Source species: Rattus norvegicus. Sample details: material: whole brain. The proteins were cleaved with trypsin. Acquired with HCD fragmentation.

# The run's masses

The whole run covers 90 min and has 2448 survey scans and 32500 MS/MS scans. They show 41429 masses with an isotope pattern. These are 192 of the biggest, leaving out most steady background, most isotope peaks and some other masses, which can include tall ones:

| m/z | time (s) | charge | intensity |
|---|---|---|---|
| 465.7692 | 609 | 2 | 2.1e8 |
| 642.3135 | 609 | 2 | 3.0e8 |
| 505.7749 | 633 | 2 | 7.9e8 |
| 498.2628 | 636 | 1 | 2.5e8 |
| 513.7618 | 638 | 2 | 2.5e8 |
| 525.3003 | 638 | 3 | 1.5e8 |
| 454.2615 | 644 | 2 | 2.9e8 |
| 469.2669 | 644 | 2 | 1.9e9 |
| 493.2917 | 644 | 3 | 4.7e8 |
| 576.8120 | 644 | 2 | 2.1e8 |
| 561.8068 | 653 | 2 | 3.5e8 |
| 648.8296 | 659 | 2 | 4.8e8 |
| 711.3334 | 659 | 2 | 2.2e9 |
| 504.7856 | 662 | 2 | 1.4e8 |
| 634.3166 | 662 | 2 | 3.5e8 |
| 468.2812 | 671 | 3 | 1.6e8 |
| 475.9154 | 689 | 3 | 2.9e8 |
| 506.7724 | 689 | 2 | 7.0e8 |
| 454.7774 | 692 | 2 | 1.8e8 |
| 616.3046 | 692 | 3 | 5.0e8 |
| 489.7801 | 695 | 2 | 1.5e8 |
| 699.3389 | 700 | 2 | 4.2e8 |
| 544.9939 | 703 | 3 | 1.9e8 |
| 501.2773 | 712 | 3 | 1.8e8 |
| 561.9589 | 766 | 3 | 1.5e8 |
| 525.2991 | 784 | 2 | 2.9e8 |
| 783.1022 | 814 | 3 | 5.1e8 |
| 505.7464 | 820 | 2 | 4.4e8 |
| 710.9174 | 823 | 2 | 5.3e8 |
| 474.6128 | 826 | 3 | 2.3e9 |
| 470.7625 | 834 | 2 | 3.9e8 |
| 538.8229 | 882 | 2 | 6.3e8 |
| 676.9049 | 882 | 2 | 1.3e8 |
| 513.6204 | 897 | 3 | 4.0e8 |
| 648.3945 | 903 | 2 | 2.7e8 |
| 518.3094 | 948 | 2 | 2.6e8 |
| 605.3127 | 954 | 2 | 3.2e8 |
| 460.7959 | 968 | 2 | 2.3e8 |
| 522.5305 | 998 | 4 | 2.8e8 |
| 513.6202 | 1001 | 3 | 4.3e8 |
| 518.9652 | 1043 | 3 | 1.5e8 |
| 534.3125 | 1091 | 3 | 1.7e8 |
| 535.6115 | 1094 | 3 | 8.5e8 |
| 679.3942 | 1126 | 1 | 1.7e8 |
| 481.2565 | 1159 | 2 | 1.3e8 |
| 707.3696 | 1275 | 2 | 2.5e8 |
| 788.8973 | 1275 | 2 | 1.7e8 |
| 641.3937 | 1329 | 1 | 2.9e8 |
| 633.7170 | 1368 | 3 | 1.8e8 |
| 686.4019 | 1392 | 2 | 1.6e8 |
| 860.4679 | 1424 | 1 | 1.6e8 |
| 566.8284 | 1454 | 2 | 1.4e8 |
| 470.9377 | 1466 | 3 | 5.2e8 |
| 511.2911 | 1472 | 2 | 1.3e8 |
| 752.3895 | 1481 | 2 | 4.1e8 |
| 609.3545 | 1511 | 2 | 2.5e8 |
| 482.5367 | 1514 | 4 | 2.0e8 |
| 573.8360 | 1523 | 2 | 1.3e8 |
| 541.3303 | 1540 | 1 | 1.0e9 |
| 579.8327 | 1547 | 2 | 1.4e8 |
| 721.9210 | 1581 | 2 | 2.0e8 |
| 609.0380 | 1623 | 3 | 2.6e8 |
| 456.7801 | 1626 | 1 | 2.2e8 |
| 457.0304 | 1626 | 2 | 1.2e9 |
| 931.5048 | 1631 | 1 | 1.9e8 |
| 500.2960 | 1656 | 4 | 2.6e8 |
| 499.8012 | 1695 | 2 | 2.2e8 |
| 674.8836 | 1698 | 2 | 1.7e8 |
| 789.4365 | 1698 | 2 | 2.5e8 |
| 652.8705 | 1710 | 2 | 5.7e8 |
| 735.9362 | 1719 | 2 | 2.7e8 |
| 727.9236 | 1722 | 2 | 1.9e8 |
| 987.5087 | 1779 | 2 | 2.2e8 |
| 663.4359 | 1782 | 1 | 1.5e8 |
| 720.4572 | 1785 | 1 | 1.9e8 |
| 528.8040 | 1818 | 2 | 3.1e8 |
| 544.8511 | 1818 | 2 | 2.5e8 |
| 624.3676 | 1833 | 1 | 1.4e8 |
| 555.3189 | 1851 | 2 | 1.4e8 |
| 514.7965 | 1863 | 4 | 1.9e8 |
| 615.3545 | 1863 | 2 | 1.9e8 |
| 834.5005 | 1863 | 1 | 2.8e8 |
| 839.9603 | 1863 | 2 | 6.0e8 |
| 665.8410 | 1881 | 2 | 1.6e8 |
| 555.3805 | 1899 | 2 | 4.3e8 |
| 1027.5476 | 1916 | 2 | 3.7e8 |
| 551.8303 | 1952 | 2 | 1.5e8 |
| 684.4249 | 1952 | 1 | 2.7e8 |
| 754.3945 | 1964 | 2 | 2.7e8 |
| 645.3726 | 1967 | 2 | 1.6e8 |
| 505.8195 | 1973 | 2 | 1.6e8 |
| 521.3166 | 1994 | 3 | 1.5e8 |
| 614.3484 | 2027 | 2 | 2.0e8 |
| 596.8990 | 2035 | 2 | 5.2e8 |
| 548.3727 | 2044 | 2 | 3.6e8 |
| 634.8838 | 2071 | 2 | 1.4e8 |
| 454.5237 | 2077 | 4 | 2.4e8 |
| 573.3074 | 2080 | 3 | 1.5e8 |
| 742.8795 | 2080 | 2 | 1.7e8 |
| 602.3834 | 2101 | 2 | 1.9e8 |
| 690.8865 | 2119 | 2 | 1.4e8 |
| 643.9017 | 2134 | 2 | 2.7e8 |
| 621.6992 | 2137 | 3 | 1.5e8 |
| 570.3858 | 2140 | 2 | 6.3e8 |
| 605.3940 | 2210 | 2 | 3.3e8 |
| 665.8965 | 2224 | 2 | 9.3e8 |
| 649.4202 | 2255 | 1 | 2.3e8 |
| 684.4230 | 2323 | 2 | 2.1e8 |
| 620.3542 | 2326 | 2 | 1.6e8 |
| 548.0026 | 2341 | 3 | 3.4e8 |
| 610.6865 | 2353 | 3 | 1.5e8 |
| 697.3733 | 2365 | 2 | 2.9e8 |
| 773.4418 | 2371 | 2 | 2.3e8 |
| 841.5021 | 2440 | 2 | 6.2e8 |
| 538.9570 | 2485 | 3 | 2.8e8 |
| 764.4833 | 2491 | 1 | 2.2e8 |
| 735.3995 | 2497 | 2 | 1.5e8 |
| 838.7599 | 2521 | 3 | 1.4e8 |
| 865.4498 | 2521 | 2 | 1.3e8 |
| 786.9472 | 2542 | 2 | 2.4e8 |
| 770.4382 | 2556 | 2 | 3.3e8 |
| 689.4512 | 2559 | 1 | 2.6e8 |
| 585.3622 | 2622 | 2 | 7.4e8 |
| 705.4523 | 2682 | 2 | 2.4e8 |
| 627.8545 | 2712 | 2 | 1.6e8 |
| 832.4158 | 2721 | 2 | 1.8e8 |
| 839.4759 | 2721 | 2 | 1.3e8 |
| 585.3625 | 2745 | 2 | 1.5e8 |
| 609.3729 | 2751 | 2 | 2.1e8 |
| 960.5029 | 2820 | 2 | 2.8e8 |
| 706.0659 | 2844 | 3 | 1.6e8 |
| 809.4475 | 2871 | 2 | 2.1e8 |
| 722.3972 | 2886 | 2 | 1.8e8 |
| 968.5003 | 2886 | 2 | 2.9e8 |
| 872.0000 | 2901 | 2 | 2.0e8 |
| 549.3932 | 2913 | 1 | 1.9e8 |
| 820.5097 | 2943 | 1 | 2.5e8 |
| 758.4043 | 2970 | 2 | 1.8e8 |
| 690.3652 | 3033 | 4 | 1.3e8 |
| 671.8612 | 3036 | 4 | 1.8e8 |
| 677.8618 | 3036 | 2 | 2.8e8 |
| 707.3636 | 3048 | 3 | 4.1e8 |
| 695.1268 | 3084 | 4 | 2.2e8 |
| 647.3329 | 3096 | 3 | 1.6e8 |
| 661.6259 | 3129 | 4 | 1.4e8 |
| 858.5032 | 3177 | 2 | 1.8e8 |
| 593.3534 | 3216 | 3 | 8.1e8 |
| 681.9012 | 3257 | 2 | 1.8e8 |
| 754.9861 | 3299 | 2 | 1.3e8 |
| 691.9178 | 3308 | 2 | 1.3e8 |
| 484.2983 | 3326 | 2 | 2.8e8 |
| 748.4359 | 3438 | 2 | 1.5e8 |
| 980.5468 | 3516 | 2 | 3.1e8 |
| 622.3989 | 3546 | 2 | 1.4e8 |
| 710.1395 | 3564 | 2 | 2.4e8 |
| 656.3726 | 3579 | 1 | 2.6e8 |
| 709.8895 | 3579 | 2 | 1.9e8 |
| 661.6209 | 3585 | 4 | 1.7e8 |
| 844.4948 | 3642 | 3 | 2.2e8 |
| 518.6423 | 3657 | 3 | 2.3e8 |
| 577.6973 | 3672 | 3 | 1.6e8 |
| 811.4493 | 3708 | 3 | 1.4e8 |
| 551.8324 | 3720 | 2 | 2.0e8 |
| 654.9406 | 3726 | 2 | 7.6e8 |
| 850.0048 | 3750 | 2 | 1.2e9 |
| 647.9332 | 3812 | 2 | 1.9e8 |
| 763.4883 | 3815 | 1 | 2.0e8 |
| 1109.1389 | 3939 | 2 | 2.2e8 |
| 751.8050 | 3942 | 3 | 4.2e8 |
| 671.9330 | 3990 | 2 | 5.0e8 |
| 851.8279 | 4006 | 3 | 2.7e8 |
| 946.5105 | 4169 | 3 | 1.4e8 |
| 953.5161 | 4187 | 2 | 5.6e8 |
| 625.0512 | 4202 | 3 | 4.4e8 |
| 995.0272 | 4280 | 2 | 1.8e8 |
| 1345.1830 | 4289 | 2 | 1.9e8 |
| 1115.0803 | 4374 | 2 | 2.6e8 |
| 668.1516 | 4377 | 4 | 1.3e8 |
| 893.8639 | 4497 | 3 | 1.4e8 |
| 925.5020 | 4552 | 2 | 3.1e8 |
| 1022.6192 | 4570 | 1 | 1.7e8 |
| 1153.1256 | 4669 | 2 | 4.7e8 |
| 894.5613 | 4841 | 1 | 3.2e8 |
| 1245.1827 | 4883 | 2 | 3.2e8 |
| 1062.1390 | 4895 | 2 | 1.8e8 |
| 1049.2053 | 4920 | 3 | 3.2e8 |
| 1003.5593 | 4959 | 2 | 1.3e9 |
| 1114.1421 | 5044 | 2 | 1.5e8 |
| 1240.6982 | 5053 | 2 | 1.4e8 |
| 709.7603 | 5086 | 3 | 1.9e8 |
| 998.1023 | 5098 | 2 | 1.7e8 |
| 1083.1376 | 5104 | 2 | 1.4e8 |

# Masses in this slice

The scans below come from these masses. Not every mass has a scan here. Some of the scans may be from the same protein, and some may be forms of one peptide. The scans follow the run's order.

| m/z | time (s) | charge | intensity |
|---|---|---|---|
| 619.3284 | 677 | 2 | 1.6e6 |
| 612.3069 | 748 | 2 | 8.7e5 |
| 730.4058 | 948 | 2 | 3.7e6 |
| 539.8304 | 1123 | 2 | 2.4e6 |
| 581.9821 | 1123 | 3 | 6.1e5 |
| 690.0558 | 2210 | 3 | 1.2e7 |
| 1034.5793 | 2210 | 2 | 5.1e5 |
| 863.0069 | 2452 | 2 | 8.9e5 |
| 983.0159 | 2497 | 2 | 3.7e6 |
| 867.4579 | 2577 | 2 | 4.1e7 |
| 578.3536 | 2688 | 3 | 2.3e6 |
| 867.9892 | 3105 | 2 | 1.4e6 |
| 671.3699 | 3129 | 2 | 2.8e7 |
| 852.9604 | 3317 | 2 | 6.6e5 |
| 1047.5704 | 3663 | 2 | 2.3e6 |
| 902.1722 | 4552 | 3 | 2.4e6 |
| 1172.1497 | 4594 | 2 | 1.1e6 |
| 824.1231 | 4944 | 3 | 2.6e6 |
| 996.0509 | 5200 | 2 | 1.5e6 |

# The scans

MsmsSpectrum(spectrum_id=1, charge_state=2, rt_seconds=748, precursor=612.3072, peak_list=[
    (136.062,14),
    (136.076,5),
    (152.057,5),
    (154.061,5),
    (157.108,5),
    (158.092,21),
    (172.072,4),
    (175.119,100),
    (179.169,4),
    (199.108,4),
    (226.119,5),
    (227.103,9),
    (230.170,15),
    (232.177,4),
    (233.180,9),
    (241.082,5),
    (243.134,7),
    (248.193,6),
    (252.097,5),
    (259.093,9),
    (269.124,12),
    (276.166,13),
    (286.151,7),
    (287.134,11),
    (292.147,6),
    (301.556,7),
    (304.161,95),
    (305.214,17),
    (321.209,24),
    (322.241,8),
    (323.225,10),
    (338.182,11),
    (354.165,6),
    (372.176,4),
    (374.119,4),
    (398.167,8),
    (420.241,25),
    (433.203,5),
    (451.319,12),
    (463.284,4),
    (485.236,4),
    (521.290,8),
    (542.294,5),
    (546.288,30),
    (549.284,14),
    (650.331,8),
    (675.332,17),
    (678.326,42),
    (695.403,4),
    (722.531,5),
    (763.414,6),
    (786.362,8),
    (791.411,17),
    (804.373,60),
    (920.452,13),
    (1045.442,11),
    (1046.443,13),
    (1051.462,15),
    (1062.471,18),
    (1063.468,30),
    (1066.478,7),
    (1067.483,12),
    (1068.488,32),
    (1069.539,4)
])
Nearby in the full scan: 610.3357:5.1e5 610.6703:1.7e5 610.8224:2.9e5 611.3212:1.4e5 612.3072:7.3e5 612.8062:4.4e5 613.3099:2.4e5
Peptide matches:
#1 (tmtpro)-DEELEER [very strong]
Peak assignments:
157.108 → y1-H2O
158.092 → y1-NH3
175.119 → y1
241.082 → internal EE-H2O
243.134 → internal EL
259.093 → internal EE
286.151 → y2-H2O
287.134 → y2-NH3
304.161 → y2
305.214 → whole tag
354.165 → internal EEL-H2O
372.176 → internal EEL
420.241 → b1
433.203 → y3
521.290 → a2
546.288 → y4
549.284 → b2
650.331 → a3
675.332 → y5
678.326 → b3
763.414 → a4
786.362 → y6-H2O
791.411 → b4
804.373 → y6
920.452 → b5

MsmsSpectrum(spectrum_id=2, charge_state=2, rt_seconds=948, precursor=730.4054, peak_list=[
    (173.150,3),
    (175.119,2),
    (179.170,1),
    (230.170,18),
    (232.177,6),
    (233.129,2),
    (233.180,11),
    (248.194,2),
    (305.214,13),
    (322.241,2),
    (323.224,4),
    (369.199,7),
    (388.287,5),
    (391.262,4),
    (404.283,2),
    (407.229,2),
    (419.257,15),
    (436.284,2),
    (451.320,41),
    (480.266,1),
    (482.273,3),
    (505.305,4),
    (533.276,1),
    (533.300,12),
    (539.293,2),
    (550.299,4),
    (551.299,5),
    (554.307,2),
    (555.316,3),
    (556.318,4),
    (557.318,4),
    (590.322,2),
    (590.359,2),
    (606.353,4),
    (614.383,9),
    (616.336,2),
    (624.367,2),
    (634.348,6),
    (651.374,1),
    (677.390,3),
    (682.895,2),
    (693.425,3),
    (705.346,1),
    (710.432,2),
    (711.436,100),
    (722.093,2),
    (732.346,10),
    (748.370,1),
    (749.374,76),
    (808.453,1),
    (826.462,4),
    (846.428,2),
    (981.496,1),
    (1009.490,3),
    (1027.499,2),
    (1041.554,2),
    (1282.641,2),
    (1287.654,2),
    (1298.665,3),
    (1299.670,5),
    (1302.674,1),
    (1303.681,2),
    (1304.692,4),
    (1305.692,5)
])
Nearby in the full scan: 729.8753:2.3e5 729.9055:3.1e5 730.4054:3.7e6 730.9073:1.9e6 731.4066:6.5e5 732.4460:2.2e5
Peptide matches:
#1 (tmtpro)-NNTDPYK(tmtpro) [very strong]
Peak assignments:
305.214 → whole tag
391.262 → a1
419.257 → b1
451.320 → y1
505.305 → a2
533.300 → b2
606.353 → a3
614.383 → y2
616.336 → b3-H2O
634.348 → b3
693.425 → y3-H2O
711.436 → y3
732.346 → b4-NH3
749.374 → b4
808.453 → y4-H2O
826.462 → y4
846.428 → b5
981.496 → a6
1009.490 → b6
1041.554 → y6

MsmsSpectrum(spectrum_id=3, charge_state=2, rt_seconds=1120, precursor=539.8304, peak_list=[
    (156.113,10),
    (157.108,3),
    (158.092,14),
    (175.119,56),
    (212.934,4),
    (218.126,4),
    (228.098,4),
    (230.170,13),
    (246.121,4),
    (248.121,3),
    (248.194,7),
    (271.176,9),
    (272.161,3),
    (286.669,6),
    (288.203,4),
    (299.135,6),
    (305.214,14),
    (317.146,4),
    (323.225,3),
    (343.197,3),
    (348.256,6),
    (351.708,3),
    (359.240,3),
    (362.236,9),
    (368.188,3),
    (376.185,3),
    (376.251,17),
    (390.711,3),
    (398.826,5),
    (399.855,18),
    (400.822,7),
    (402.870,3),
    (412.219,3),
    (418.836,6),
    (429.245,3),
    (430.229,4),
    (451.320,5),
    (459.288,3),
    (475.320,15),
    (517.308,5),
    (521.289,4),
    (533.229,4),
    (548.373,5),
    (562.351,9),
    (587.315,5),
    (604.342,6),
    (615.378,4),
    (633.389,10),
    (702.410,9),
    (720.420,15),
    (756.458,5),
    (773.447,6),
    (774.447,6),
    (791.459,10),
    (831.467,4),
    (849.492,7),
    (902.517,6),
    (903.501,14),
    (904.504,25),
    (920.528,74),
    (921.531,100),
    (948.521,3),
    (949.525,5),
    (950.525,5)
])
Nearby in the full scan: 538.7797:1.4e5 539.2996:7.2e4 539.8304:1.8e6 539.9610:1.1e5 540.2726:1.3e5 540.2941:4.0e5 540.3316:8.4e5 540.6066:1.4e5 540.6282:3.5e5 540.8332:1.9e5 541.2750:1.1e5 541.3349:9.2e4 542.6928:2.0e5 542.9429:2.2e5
Peptide matches:
#1 (tmtpro)-AVSASALR [very strong]
Peak assignments:
157.108 → y1-H2O
158.092 → y1-NH3
175.119 → y1
271.176 → y2-NH3
272.161 → internal SAL
288.203 → y2
305.214 → whole tag
317.146 → internal SASA
343.197 → internal ASAL
348.256 → a1
359.240 → y3
376.251 → b1
429.245 → y4-NH3
475.320 → b2
517.308 → y5
562.351 → b3
587.315 → y6-NH3
604.342 → y6
615.378 → b4-H2O
633.389 → b4
702.410 → b5-H2O
720.420 → b5
773.447 → b6-H2O
774.447 → b6-H2O M+1
791.459 → b6

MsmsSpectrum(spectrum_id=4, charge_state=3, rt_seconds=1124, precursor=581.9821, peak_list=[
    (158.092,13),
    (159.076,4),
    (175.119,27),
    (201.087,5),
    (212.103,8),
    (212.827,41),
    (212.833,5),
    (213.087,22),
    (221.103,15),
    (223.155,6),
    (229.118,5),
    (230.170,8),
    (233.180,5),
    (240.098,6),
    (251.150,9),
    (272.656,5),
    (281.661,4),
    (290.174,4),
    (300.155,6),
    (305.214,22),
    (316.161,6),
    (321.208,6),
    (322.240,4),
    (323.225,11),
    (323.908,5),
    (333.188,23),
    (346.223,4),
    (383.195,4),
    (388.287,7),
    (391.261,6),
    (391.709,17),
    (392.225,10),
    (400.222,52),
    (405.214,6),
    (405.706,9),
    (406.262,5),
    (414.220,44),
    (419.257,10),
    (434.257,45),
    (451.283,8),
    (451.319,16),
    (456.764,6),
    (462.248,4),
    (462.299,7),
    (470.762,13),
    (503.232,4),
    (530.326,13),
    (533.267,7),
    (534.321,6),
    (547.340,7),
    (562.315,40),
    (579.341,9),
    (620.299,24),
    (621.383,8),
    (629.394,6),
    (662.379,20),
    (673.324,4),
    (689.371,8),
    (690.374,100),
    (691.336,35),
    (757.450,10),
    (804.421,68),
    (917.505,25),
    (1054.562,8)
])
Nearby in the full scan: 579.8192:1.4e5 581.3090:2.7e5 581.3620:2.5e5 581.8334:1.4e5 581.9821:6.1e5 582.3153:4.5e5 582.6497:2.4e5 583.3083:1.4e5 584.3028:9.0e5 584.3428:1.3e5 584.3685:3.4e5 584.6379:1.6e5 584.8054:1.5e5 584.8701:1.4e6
Peptide matches:
#1 (tmtpro)-EQQHLLASAETGR [very strong]
Peak assignments:
158.092 → y1-NH3
159.076 → internal AS
175.119 → y1
201.087 → internal AE
223.155 → internal HL-CO
251.150 → internal HL
305.214 → whole tag
316.161 → y3-NH3
333.188 → y3
405.214 → b4-H2O++
405.706 → b4-NH3++
406.262 → a1
414.220 → b4++
434.257 → b1
462.248 → b5-NH3++
470.762 → b5++
533.267 → y5
534.321 → a2
562.315 → b2
620.299 → y6
662.379 → a3
673.324 → y7-H2O
690.374 → b3
691.336 → y7
804.421 → y8
917.505 → y9
1054.562 → y10

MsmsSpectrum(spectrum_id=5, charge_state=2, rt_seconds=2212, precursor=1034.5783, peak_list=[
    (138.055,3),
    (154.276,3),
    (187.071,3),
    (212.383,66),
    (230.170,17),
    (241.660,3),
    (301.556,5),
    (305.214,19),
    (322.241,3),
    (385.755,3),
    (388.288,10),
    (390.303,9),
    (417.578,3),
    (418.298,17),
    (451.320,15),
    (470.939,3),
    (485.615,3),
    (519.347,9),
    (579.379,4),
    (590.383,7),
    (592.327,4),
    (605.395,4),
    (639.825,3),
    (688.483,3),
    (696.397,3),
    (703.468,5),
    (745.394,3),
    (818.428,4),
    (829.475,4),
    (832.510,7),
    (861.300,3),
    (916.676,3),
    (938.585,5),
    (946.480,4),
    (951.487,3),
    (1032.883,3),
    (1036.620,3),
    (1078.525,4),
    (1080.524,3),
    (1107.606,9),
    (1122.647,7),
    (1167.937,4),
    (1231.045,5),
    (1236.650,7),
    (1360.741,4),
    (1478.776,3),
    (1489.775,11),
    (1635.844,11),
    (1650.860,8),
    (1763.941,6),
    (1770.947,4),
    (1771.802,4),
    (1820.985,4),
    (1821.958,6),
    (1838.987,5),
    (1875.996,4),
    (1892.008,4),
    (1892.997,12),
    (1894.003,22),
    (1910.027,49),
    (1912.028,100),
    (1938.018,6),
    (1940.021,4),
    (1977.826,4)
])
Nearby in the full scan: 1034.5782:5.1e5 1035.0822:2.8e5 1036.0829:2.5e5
Peptide matches:
#1 (tmtpro)-LTALEERENEQK(tmtpro) [very strong]
Peak assignments:
305.214 → whole tag
390.303 → a1
418.298 → b1
451.320 → y1
519.347 → b2
579.379 → y2
590.383 → b3
703.468 → b4
745.394 → b10++
832.510 → b5
1107.606 → y6
1236.650 → y7
1360.741 → b9
1478.776 → y9
1489.775 → b10
1650.860 → y11

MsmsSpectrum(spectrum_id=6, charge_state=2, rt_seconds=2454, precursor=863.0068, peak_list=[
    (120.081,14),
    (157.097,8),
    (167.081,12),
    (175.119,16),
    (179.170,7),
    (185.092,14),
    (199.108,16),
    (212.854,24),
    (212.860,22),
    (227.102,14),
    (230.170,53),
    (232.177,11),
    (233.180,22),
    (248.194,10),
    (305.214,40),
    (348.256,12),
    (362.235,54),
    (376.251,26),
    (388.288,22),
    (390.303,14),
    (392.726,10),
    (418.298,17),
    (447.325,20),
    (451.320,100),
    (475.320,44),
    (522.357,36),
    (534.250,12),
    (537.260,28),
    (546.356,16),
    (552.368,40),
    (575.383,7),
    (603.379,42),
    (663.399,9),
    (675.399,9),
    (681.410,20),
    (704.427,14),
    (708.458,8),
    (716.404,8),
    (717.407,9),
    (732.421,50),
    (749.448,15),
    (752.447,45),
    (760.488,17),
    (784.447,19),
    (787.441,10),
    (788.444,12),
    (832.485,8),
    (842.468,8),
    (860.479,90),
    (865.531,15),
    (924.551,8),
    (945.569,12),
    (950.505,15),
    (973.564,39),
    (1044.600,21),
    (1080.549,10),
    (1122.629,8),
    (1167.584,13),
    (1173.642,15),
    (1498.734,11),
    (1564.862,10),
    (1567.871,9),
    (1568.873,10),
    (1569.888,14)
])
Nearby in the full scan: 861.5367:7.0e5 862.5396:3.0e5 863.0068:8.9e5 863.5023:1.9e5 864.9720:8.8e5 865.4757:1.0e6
Peptide matches:
#1 (tmtpro)-GLQEQIAETK(tmtpro) [very strong]
Peak assignments:
305.214 → whole tag
362.235 → b1
447.325 → a2
451.320 → y1
475.320 → b2
552.368 → y2
575.383 → a3
603.379 → b3
663.399 → y3-H2O
681.410 → y3
704.427 → a4
732.421 → b4
752.447 → y4
832.485 → a5
842.468 → b5-H2O
860.479 → b5
865.531 → y5
945.569 → a6
973.564 → b6
1044.600 → b7
1122.629 → y7
1173.642 → b8

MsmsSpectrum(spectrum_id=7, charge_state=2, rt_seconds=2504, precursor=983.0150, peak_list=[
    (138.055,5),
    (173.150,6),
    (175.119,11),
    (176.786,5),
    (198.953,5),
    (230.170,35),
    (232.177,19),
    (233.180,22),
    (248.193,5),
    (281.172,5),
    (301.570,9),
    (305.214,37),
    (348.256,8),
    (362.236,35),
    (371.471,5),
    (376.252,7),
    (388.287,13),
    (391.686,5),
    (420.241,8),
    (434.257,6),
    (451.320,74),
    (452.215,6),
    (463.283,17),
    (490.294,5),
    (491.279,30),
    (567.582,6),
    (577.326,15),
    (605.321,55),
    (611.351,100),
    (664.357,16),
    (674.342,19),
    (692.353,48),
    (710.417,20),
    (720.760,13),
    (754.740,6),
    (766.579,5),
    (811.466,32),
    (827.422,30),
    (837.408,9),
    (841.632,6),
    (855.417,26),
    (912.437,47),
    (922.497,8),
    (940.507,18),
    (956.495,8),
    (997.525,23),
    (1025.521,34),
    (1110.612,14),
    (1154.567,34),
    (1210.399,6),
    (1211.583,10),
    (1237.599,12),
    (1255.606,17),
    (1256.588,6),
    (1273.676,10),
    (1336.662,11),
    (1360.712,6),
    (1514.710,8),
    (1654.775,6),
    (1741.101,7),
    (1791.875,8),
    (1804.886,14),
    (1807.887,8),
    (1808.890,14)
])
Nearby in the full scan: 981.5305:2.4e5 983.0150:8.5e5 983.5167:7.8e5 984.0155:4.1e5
Peptide matches:
#1 (tmtpro)-GENSYGLETVC(cam)K(tmtpro) [very strong]
Peak assignments:
305.214 → whole tag
362.236 → b1
451.320 → y1
463.283 → a2
491.279 → b2
577.326 → a3
605.321 → b3
611.351 → y2
664.357 → a4
674.342 → b4-H2O
692.353 → b4
710.417 → y3
811.466 → y4
827.422 → a5
837.408 → b5-H2O
855.417 → b5
912.437 → b6
922.497 → y5-H2O
940.507 → y5
997.525 → a7
1025.521 → b7
1110.612 → y7
1154.567 → b8
1237.599 → b9-H2O
1255.606 → b9
1273.676 → y8
1336.662 → b10-H2O
1360.712 → y9
1514.710 → b11

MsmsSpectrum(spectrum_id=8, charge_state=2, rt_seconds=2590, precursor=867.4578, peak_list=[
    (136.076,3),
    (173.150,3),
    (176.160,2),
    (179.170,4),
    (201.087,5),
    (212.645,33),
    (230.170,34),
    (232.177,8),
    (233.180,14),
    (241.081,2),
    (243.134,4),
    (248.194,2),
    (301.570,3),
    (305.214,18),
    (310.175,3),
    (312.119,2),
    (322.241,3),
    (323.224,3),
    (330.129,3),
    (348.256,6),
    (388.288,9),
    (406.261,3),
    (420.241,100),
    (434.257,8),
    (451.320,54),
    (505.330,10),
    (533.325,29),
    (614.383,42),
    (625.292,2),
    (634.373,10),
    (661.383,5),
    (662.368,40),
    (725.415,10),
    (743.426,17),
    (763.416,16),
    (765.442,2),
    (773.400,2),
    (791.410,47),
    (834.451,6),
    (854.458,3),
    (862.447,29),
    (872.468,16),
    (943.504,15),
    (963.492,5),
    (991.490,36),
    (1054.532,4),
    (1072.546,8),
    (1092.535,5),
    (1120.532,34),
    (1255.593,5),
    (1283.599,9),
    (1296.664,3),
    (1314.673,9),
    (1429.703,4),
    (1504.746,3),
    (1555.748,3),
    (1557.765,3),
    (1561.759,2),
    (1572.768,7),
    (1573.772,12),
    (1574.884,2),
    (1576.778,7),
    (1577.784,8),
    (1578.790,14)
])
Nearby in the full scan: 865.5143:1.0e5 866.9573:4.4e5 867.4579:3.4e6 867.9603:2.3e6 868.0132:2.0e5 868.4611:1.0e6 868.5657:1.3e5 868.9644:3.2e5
Peptide matches:
#1 (tmtpro)-DLEEAEEYK(tmtpro) [very strong]
Peak assignments:
136.076 → imm Y
201.087 → internal EA
243.134 → internal LE
305.214 → whole tag
312.119 → internal EEA-H2O
330.129 → internal EEA
420.241 → b1
451.320 → y1
505.330 → a2
533.325 → b2
614.383 → y2
634.373 → a3
662.368 → b3
725.415 → y3-H2O
743.426 → y3
763.416 → a4
773.400 → b4-H2O
791.410 → b4
834.451 → a5
854.458 → y4-H2O
862.447 → b5
872.468 → y4
943.504 → y5
963.492 → a6
991.490 → b6
1054.532 → y6-H2O
1072.546 → y6
1092.535 → a7
1120.532 → b7
1255.593 → a8
1283.599 → b8
1296.664 → y8-H2O
1314.673 → y8

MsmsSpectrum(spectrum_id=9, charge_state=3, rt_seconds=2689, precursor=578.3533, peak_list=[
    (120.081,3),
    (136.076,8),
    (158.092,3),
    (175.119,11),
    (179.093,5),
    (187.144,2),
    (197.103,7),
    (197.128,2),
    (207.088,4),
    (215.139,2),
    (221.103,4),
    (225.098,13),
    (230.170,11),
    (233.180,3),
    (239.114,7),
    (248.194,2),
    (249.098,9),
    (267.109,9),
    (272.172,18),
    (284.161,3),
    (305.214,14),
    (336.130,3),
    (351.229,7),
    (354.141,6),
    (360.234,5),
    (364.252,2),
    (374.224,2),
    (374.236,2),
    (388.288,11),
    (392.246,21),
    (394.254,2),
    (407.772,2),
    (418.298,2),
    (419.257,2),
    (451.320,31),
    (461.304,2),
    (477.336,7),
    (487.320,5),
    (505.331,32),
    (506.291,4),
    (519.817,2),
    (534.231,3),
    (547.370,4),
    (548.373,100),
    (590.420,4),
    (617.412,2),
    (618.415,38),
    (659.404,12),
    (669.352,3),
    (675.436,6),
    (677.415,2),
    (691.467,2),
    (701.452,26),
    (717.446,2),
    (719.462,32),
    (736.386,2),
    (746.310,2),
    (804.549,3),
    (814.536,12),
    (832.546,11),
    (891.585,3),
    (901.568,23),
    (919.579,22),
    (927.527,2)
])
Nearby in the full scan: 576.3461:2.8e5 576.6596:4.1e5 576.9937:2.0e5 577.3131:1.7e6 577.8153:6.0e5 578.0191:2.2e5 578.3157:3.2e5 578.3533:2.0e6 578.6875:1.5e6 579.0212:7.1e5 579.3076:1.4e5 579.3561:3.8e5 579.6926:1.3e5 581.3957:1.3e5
Peptide matches:
#1 (tmtpro)-SILTLSHEPK(tmtpro) [very strong]
Peak assignments:
187.144 → internal LT-CO
197.103 → internal SH-CO
197.128 → internal LT-H2O
207.088 → internal SH-H2O
215.139 → internal LT
225.098 → internal SH
239.114 → internal HE-CO
249.098 → internal HE-H2O
267.109 → internal HE
305.214 → whole tag
336.130 → internal SHE-H2O
354.141 → internal SHE
364.252 → a1
392.246 → b1
451.320 → y1
477.336 → a2
487.320 → b2-H2O
505.331 → b2
519.817 → b7-H2O++
548.373 → y2
590.420 → a3
618.415 → b3
659.404 → y3-H2O
677.415 → y3
691.467 → a4
701.452 → b4-H2O
719.462 → b4
804.549 → a5
814.536 → b5-H2O
832.546 → b5
891.585 → a6
901.568 → b6-H2O
919.579 → b6

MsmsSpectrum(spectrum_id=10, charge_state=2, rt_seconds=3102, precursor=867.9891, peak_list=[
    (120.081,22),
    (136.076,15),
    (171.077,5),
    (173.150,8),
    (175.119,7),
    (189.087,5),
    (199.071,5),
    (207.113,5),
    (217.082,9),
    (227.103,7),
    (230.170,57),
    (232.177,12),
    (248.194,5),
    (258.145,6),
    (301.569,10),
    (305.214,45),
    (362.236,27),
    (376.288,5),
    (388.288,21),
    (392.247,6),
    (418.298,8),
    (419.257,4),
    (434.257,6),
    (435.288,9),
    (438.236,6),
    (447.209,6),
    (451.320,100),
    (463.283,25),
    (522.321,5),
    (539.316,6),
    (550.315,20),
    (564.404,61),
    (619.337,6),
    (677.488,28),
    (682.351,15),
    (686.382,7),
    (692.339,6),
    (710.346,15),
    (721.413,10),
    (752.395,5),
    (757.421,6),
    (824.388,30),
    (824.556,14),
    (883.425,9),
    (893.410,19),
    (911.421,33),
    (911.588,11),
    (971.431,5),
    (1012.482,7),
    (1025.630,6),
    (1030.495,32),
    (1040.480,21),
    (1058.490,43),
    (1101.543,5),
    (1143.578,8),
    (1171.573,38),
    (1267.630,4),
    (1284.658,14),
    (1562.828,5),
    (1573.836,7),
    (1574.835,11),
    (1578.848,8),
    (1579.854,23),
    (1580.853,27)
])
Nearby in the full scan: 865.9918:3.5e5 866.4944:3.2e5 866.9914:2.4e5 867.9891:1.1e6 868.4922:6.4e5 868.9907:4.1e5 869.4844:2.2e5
Peptide matches:
#1 (tmtpro)-GTSC(cam)NSFLLK(tmtpro) [very strong]
Peak assignments:
120.081 → imm F
171.077 → internal TS-H2O
189.087 → internal TS
305.214 → whole tag
362.236 → b1
435.288 → a2
451.320 → y1
463.283 → b2
522.321 → a3
550.315 → b3
564.404 → y2
677.488 → y3
682.351 → a4
692.339 → b4-H2O
710.346 → b4
824.388 → b5
824.556 → y4
883.425 → a6
893.410 → b6-H2O
911.421 → b6
911.588 → y5
1025.630 → y6
1030.495 → a7
1040.480 → b7-H2O
1058.490 → b7
1143.578 → a8
1171.573 → b8
1267.630 → b9-NH3
1284.658 → b9

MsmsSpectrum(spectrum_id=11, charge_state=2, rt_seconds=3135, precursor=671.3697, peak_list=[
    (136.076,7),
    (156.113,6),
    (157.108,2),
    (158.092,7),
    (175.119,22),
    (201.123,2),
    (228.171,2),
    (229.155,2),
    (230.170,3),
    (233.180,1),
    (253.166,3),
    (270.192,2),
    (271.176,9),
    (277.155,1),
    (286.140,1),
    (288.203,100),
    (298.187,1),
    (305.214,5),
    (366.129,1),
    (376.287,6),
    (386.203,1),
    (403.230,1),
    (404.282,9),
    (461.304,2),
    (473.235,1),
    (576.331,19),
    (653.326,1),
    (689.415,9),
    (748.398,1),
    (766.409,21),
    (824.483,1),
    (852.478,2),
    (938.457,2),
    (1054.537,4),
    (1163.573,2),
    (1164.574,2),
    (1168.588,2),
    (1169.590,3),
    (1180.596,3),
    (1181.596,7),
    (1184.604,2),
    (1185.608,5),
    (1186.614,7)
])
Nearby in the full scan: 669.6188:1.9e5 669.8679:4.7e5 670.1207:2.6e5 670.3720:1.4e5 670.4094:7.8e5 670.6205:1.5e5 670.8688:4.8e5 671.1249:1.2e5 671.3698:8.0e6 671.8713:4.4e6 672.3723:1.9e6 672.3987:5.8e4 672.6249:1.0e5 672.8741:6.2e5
Peptide matches:
#1 (tmtpro)-VGDLYSDLR [very strong]
Peak assignments:
136.076 → imm Y
157.108 → y1-H2O
158.092 → y1-NH3
175.119 → y1
270.192 → y2-H2O
271.176 → y2-NH3
277.155 → internal LY
286.140 → internal GDL
288.203 → y2
305.214 → whole tag
366.129 → internal YSD
376.287 → a1
386.203 → y3-NH3
403.230 → y3
404.282 → b1
461.304 → b2
473.235 → y4-NH3
576.331 → b3
653.326 → y5
689.415 → b4
748.398 → y6-H2O
766.409 → y6
824.483 → a5
852.478 → b5
938.457 → y8
1054.537 → b7

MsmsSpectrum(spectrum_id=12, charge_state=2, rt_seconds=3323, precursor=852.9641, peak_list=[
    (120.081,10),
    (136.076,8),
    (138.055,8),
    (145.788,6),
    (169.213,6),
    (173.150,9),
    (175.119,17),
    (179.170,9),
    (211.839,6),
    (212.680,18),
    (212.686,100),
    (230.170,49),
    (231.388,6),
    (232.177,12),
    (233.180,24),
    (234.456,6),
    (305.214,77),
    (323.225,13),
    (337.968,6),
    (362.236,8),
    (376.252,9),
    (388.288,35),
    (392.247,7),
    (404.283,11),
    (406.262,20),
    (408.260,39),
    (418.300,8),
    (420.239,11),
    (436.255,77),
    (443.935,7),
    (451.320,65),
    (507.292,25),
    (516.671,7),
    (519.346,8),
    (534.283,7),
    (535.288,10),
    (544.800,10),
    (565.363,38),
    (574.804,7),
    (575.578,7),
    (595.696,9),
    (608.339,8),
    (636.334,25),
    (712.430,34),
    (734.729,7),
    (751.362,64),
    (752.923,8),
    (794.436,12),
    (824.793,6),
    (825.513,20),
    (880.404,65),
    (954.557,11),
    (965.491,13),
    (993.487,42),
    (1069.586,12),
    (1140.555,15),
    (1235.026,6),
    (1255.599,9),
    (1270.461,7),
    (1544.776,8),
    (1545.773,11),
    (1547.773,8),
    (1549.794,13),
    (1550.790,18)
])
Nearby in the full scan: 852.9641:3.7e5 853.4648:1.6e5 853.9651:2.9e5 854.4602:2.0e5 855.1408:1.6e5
Peptide matches:
#1 (tmtpro)-MAEDELFNK(tmtpro) [strong]
Peak assignments:
120.081 → imm F
305.214 → whole tag
408.260 → a1
436.255 → b1
451.320 → y1
507.292 → b2
565.363 → y2
608.339 → a3
636.334 → b3
712.430 → y3
751.362 → b4
825.513 → y4
880.404 → b5
954.557 → y5
965.491 → a6
993.487 → b6
1069.586 → y6
1140.555 → b7

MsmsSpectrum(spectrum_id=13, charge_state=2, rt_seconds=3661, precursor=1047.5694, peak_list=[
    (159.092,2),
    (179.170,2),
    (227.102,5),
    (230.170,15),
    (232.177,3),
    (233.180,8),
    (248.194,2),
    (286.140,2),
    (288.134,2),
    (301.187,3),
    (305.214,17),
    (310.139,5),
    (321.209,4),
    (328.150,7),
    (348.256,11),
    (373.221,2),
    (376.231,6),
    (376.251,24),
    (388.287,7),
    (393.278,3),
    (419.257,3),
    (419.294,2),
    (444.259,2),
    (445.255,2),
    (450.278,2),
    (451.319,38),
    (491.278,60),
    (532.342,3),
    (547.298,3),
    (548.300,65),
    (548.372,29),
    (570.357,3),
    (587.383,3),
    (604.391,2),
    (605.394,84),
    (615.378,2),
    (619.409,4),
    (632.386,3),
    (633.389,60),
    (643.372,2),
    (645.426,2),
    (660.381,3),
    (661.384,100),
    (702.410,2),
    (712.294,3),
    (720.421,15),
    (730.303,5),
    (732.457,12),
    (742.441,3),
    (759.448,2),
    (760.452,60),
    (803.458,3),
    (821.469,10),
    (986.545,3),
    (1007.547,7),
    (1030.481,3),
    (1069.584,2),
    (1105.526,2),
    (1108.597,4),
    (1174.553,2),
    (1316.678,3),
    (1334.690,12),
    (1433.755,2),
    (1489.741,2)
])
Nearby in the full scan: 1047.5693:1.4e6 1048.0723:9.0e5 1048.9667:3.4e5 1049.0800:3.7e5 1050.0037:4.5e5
Peptide matches:
#1 (tmtpro)-ADGIVPETWTDGPK(tmtpro) [very strong]
Peak assignments:
159.092 → imm W
227.102 → internal PE
286.140 → internal DGI
288.134 → internal TW
305.214 → whole tag
310.139 → internal PET-H2O
328.150 → internal PET
348.256 → a1
376.251 → b1
451.319 → y1
491.278 → b2
548.300 → b3
548.372 → y2
587.383 → y3-H2O
605.394 → y3
633.389 → a4
643.372 → b4-H2O
661.384 → b4
702.410 → y4-H2O
720.421 → y4
730.303 → internal PETWTD
732.457 → a5
742.441 → b5-H2O
760.452 → b5
803.458 → y5-H2O
821.469 → y5
986.545 → b7
1007.547 → y6
1069.584 → b8-H2O
1108.597 → y7
1316.678 → y9-H2O
1334.690 → y9
1433.755 → y10
1489.741 → b11

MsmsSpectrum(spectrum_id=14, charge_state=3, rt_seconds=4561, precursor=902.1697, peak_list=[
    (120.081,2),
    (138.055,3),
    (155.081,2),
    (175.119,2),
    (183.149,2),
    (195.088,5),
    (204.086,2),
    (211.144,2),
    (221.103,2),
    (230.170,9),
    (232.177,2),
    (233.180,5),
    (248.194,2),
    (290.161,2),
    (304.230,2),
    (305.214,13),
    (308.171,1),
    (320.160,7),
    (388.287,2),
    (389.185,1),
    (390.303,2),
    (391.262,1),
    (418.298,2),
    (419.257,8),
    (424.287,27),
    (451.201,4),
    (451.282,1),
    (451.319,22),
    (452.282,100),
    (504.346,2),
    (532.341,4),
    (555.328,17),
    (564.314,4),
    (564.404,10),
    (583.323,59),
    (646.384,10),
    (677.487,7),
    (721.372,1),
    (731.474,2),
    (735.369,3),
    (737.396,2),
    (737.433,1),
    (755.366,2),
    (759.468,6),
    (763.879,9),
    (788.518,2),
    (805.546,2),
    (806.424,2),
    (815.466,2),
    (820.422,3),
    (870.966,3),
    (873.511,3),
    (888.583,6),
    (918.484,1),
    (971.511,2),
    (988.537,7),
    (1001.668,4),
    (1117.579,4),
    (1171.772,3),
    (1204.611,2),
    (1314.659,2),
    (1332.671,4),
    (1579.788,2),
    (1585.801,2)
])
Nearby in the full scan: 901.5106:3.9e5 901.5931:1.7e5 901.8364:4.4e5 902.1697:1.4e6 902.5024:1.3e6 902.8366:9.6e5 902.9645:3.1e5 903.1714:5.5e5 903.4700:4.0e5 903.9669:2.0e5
Peptide matches:
#1 (tmtpro)-NLNLNDESQHGLLM(ox)QLLK(tmtpro) [very strong]
Peak assignments:
305.214 → whole tag
308.171 → internal HGL
389.185 → internal LM(ox)Q
391.262 → a1
419.257 → b1
451.319 → y1
504.346 → a2
532.341 → b2
564.404 → y2
646.384 → b3
677.487 → y3
731.474 → a4
735.369 → b10++
755.366 → b11-NH3++
759.468 → b4
763.879 → b11++
788.518 → y4-NH3
805.546 → y4
820.422 → b12++
873.511 → b5
888.583 → y5-CH4SO
971.511 → b6-NH3
988.537 → b6
1001.668 → y6-CH4SO
1117.579 → b7
1171.772 → y8-CH4SO
1204.611 → b8
1314.659 → b9-H2O
1332.671 → b9

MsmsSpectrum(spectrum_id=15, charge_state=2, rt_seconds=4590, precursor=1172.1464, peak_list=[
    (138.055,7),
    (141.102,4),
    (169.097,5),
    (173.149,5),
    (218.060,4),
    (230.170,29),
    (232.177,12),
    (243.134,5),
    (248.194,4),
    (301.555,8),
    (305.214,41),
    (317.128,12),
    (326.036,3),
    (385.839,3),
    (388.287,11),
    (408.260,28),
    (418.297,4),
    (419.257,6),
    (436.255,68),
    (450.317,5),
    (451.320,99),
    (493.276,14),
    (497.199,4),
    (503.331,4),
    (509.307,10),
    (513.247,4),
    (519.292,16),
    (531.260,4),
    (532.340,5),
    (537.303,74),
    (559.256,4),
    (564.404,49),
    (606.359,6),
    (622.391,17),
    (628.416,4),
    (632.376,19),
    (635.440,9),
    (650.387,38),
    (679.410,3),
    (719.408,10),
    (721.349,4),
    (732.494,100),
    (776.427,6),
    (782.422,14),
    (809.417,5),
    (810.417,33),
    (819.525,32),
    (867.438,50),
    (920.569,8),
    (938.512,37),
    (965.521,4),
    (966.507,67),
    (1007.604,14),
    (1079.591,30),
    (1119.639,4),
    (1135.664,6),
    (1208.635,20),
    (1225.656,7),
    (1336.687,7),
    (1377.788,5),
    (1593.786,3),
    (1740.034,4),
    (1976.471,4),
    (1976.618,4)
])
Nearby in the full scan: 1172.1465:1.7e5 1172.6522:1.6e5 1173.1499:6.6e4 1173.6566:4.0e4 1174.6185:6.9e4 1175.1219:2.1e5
Peptide matches:
#1 (tmtpro)-MTIC(cam)GVLEQSTSPALK(tmtpro) [very strong]
Peak assignments:
141.102 → internal PA-CO
169.097 → internal PA
218.060 → internal C(cam)G
243.134 → internal LE
305.214 → whole tag
317.128 → internal C(cam)GV
408.260 → a1
436.255 → b1
451.320 → y1
509.307 → a2
519.292 → b2-H2O
537.303 → b2
564.404 → y2
622.391 → a3
632.376 → b3-H2O
635.440 → y3
650.387 → b3
732.494 → y4
782.422 → a4
810.417 → b4
819.525 → y5
867.438 → b5
920.569 → y6
938.512 → a6
966.507 → b6
1007.604 → y7
1079.591 → b7
1135.664 → y8
1208.635 → b8
1336.687 → b9
1377.788 → y10
1593.786 → b12-H2O

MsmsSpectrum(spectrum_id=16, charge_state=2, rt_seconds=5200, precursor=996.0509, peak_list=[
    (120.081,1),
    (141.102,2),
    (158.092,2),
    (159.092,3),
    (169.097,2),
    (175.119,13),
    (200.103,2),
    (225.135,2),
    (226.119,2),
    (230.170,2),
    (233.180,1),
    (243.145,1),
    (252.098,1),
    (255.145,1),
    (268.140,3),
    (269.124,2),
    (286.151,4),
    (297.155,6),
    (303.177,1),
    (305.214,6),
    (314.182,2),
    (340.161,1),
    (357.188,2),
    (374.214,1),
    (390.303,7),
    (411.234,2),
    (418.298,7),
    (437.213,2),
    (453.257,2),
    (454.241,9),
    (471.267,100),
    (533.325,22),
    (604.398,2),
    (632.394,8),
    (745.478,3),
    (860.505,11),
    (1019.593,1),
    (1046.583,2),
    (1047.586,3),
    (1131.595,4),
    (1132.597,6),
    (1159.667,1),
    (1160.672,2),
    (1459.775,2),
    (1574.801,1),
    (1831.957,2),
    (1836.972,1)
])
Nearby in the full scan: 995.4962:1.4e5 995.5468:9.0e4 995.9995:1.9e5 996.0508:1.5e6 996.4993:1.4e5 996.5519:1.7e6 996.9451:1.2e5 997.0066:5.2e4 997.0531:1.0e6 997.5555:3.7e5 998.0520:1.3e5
Peptide matches:
#1 (tmtpro)-IDVIDWLVFDPAQR [very strong]
Peak assignments:
120.081 → imm F
141.102 → internal PA-CO
158.092 → y1-NH3
159.092 → imm W
169.097 → internal PA
175.119 → y1
200.103 → internal AQ
286.151 → y2-NH3
297.155 → internal PAQ
303.177 → y2
305.214 → whole tag
357.188 → y3-NH3
374.214 → y3
390.303 → a1
418.298 → b1
453.257 → y4-H2O
454.241 → y4-NH3
471.267 → y4
533.325 → b2
604.398 → a3
632.394 → b3
745.478 → b4
860.505 → b5
1046.583 → b6
1131.595 → y9
1159.667 → b7
1160.672 → b7 M+1

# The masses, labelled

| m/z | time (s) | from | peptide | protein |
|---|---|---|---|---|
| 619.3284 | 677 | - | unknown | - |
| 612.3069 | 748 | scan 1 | (tmtpro)-DEELEER | Huwe1 (or a close relative) |
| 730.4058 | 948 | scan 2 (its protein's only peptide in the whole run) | (tmtpro)-NNTDPYK(tmtpro) | Nup93 (rests on one peptide) |
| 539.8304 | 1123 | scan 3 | (tmtpro)-AVSASALR | Sptbn2 |
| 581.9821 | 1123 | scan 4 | (tmtpro)-EQQHLLASAETGR | Sptbn2 |
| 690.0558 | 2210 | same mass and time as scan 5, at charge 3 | (tmtpro)-LTALEERENEQK(tmtpro) | Sptbn2 |
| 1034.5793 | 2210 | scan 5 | (tmtpro)-LTALEERENEQK(tmtpro) | Sptbn2 |
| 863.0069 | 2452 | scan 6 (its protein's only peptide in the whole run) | (tmtpro)-GLQEQIAETK(tmtpro) | Gcc1 (rests on one peptide) |
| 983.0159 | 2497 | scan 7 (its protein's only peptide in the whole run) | (tmtpro)-GENSYGLETVC(cam)K(tmtpro) | Mtmr2 (rests on one peptide) |
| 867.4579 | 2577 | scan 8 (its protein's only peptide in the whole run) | (tmtpro)-DLEEAEEYK(tmtpro) | Tbca (rests on one peptide) |
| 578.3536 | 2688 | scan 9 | (tmtpro)-SILTLSHEPK(tmtpro) | Huwe1 |
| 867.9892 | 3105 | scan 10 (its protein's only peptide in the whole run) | (tmtpro)-GTSC(cam)NSFLLK(tmtpro) | Cartpt (or a close relative) (rests on one peptide) |
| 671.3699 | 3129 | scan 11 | (tmtpro)-VGDLYSDLR | Sptbn2 |
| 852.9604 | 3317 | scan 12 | (tmtpro)-MAEDELFNK(tmtpro) | Nup107 |
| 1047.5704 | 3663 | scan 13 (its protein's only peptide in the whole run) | (tmtpro)-ADGIVPETWTDGPK(tmtpro) | Mrpl24 (rests on one peptide) |
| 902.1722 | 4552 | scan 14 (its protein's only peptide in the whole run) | (tmtpro)-NLNLNDESQHGLLM(ox)QLLK(tmtpro) | Xpo7 (rests on one peptide) |
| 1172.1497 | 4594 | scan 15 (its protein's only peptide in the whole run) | (tmtpro)-MTIC(cam)GVLEQSTSPALK(tmtpro) | Prune1 (rests on one peptide) |
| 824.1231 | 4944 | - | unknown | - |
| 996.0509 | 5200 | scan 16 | (tmtpro)-IDVIDWLVFDPAQR | Nup107 |

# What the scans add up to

- Scans 1 and 9: 2 peptides of E3 ubiquitin-protein ligase HUWE1 (Huwe1, P51593). These scans cover residues 906-915 and 2760-2766 of its 4454 residues. 1 of the peptides could also come from a close relative.
- Scans 3, 4, 5 and 11: 4 peptides of Spectrin beta chain, non-erythrocytic 2 (Sptbn2, Q9QWN8). These scans cover residues 78-86, 589-596, 659-671 and 2075-2086 of its 2388 residues.
- Scans 12 and 16: 2 peptides of Nuclear pore complex protein Nup107 (Nup107, P52590). These scans cover residues 415-423 and 673-686 of its 926 residues.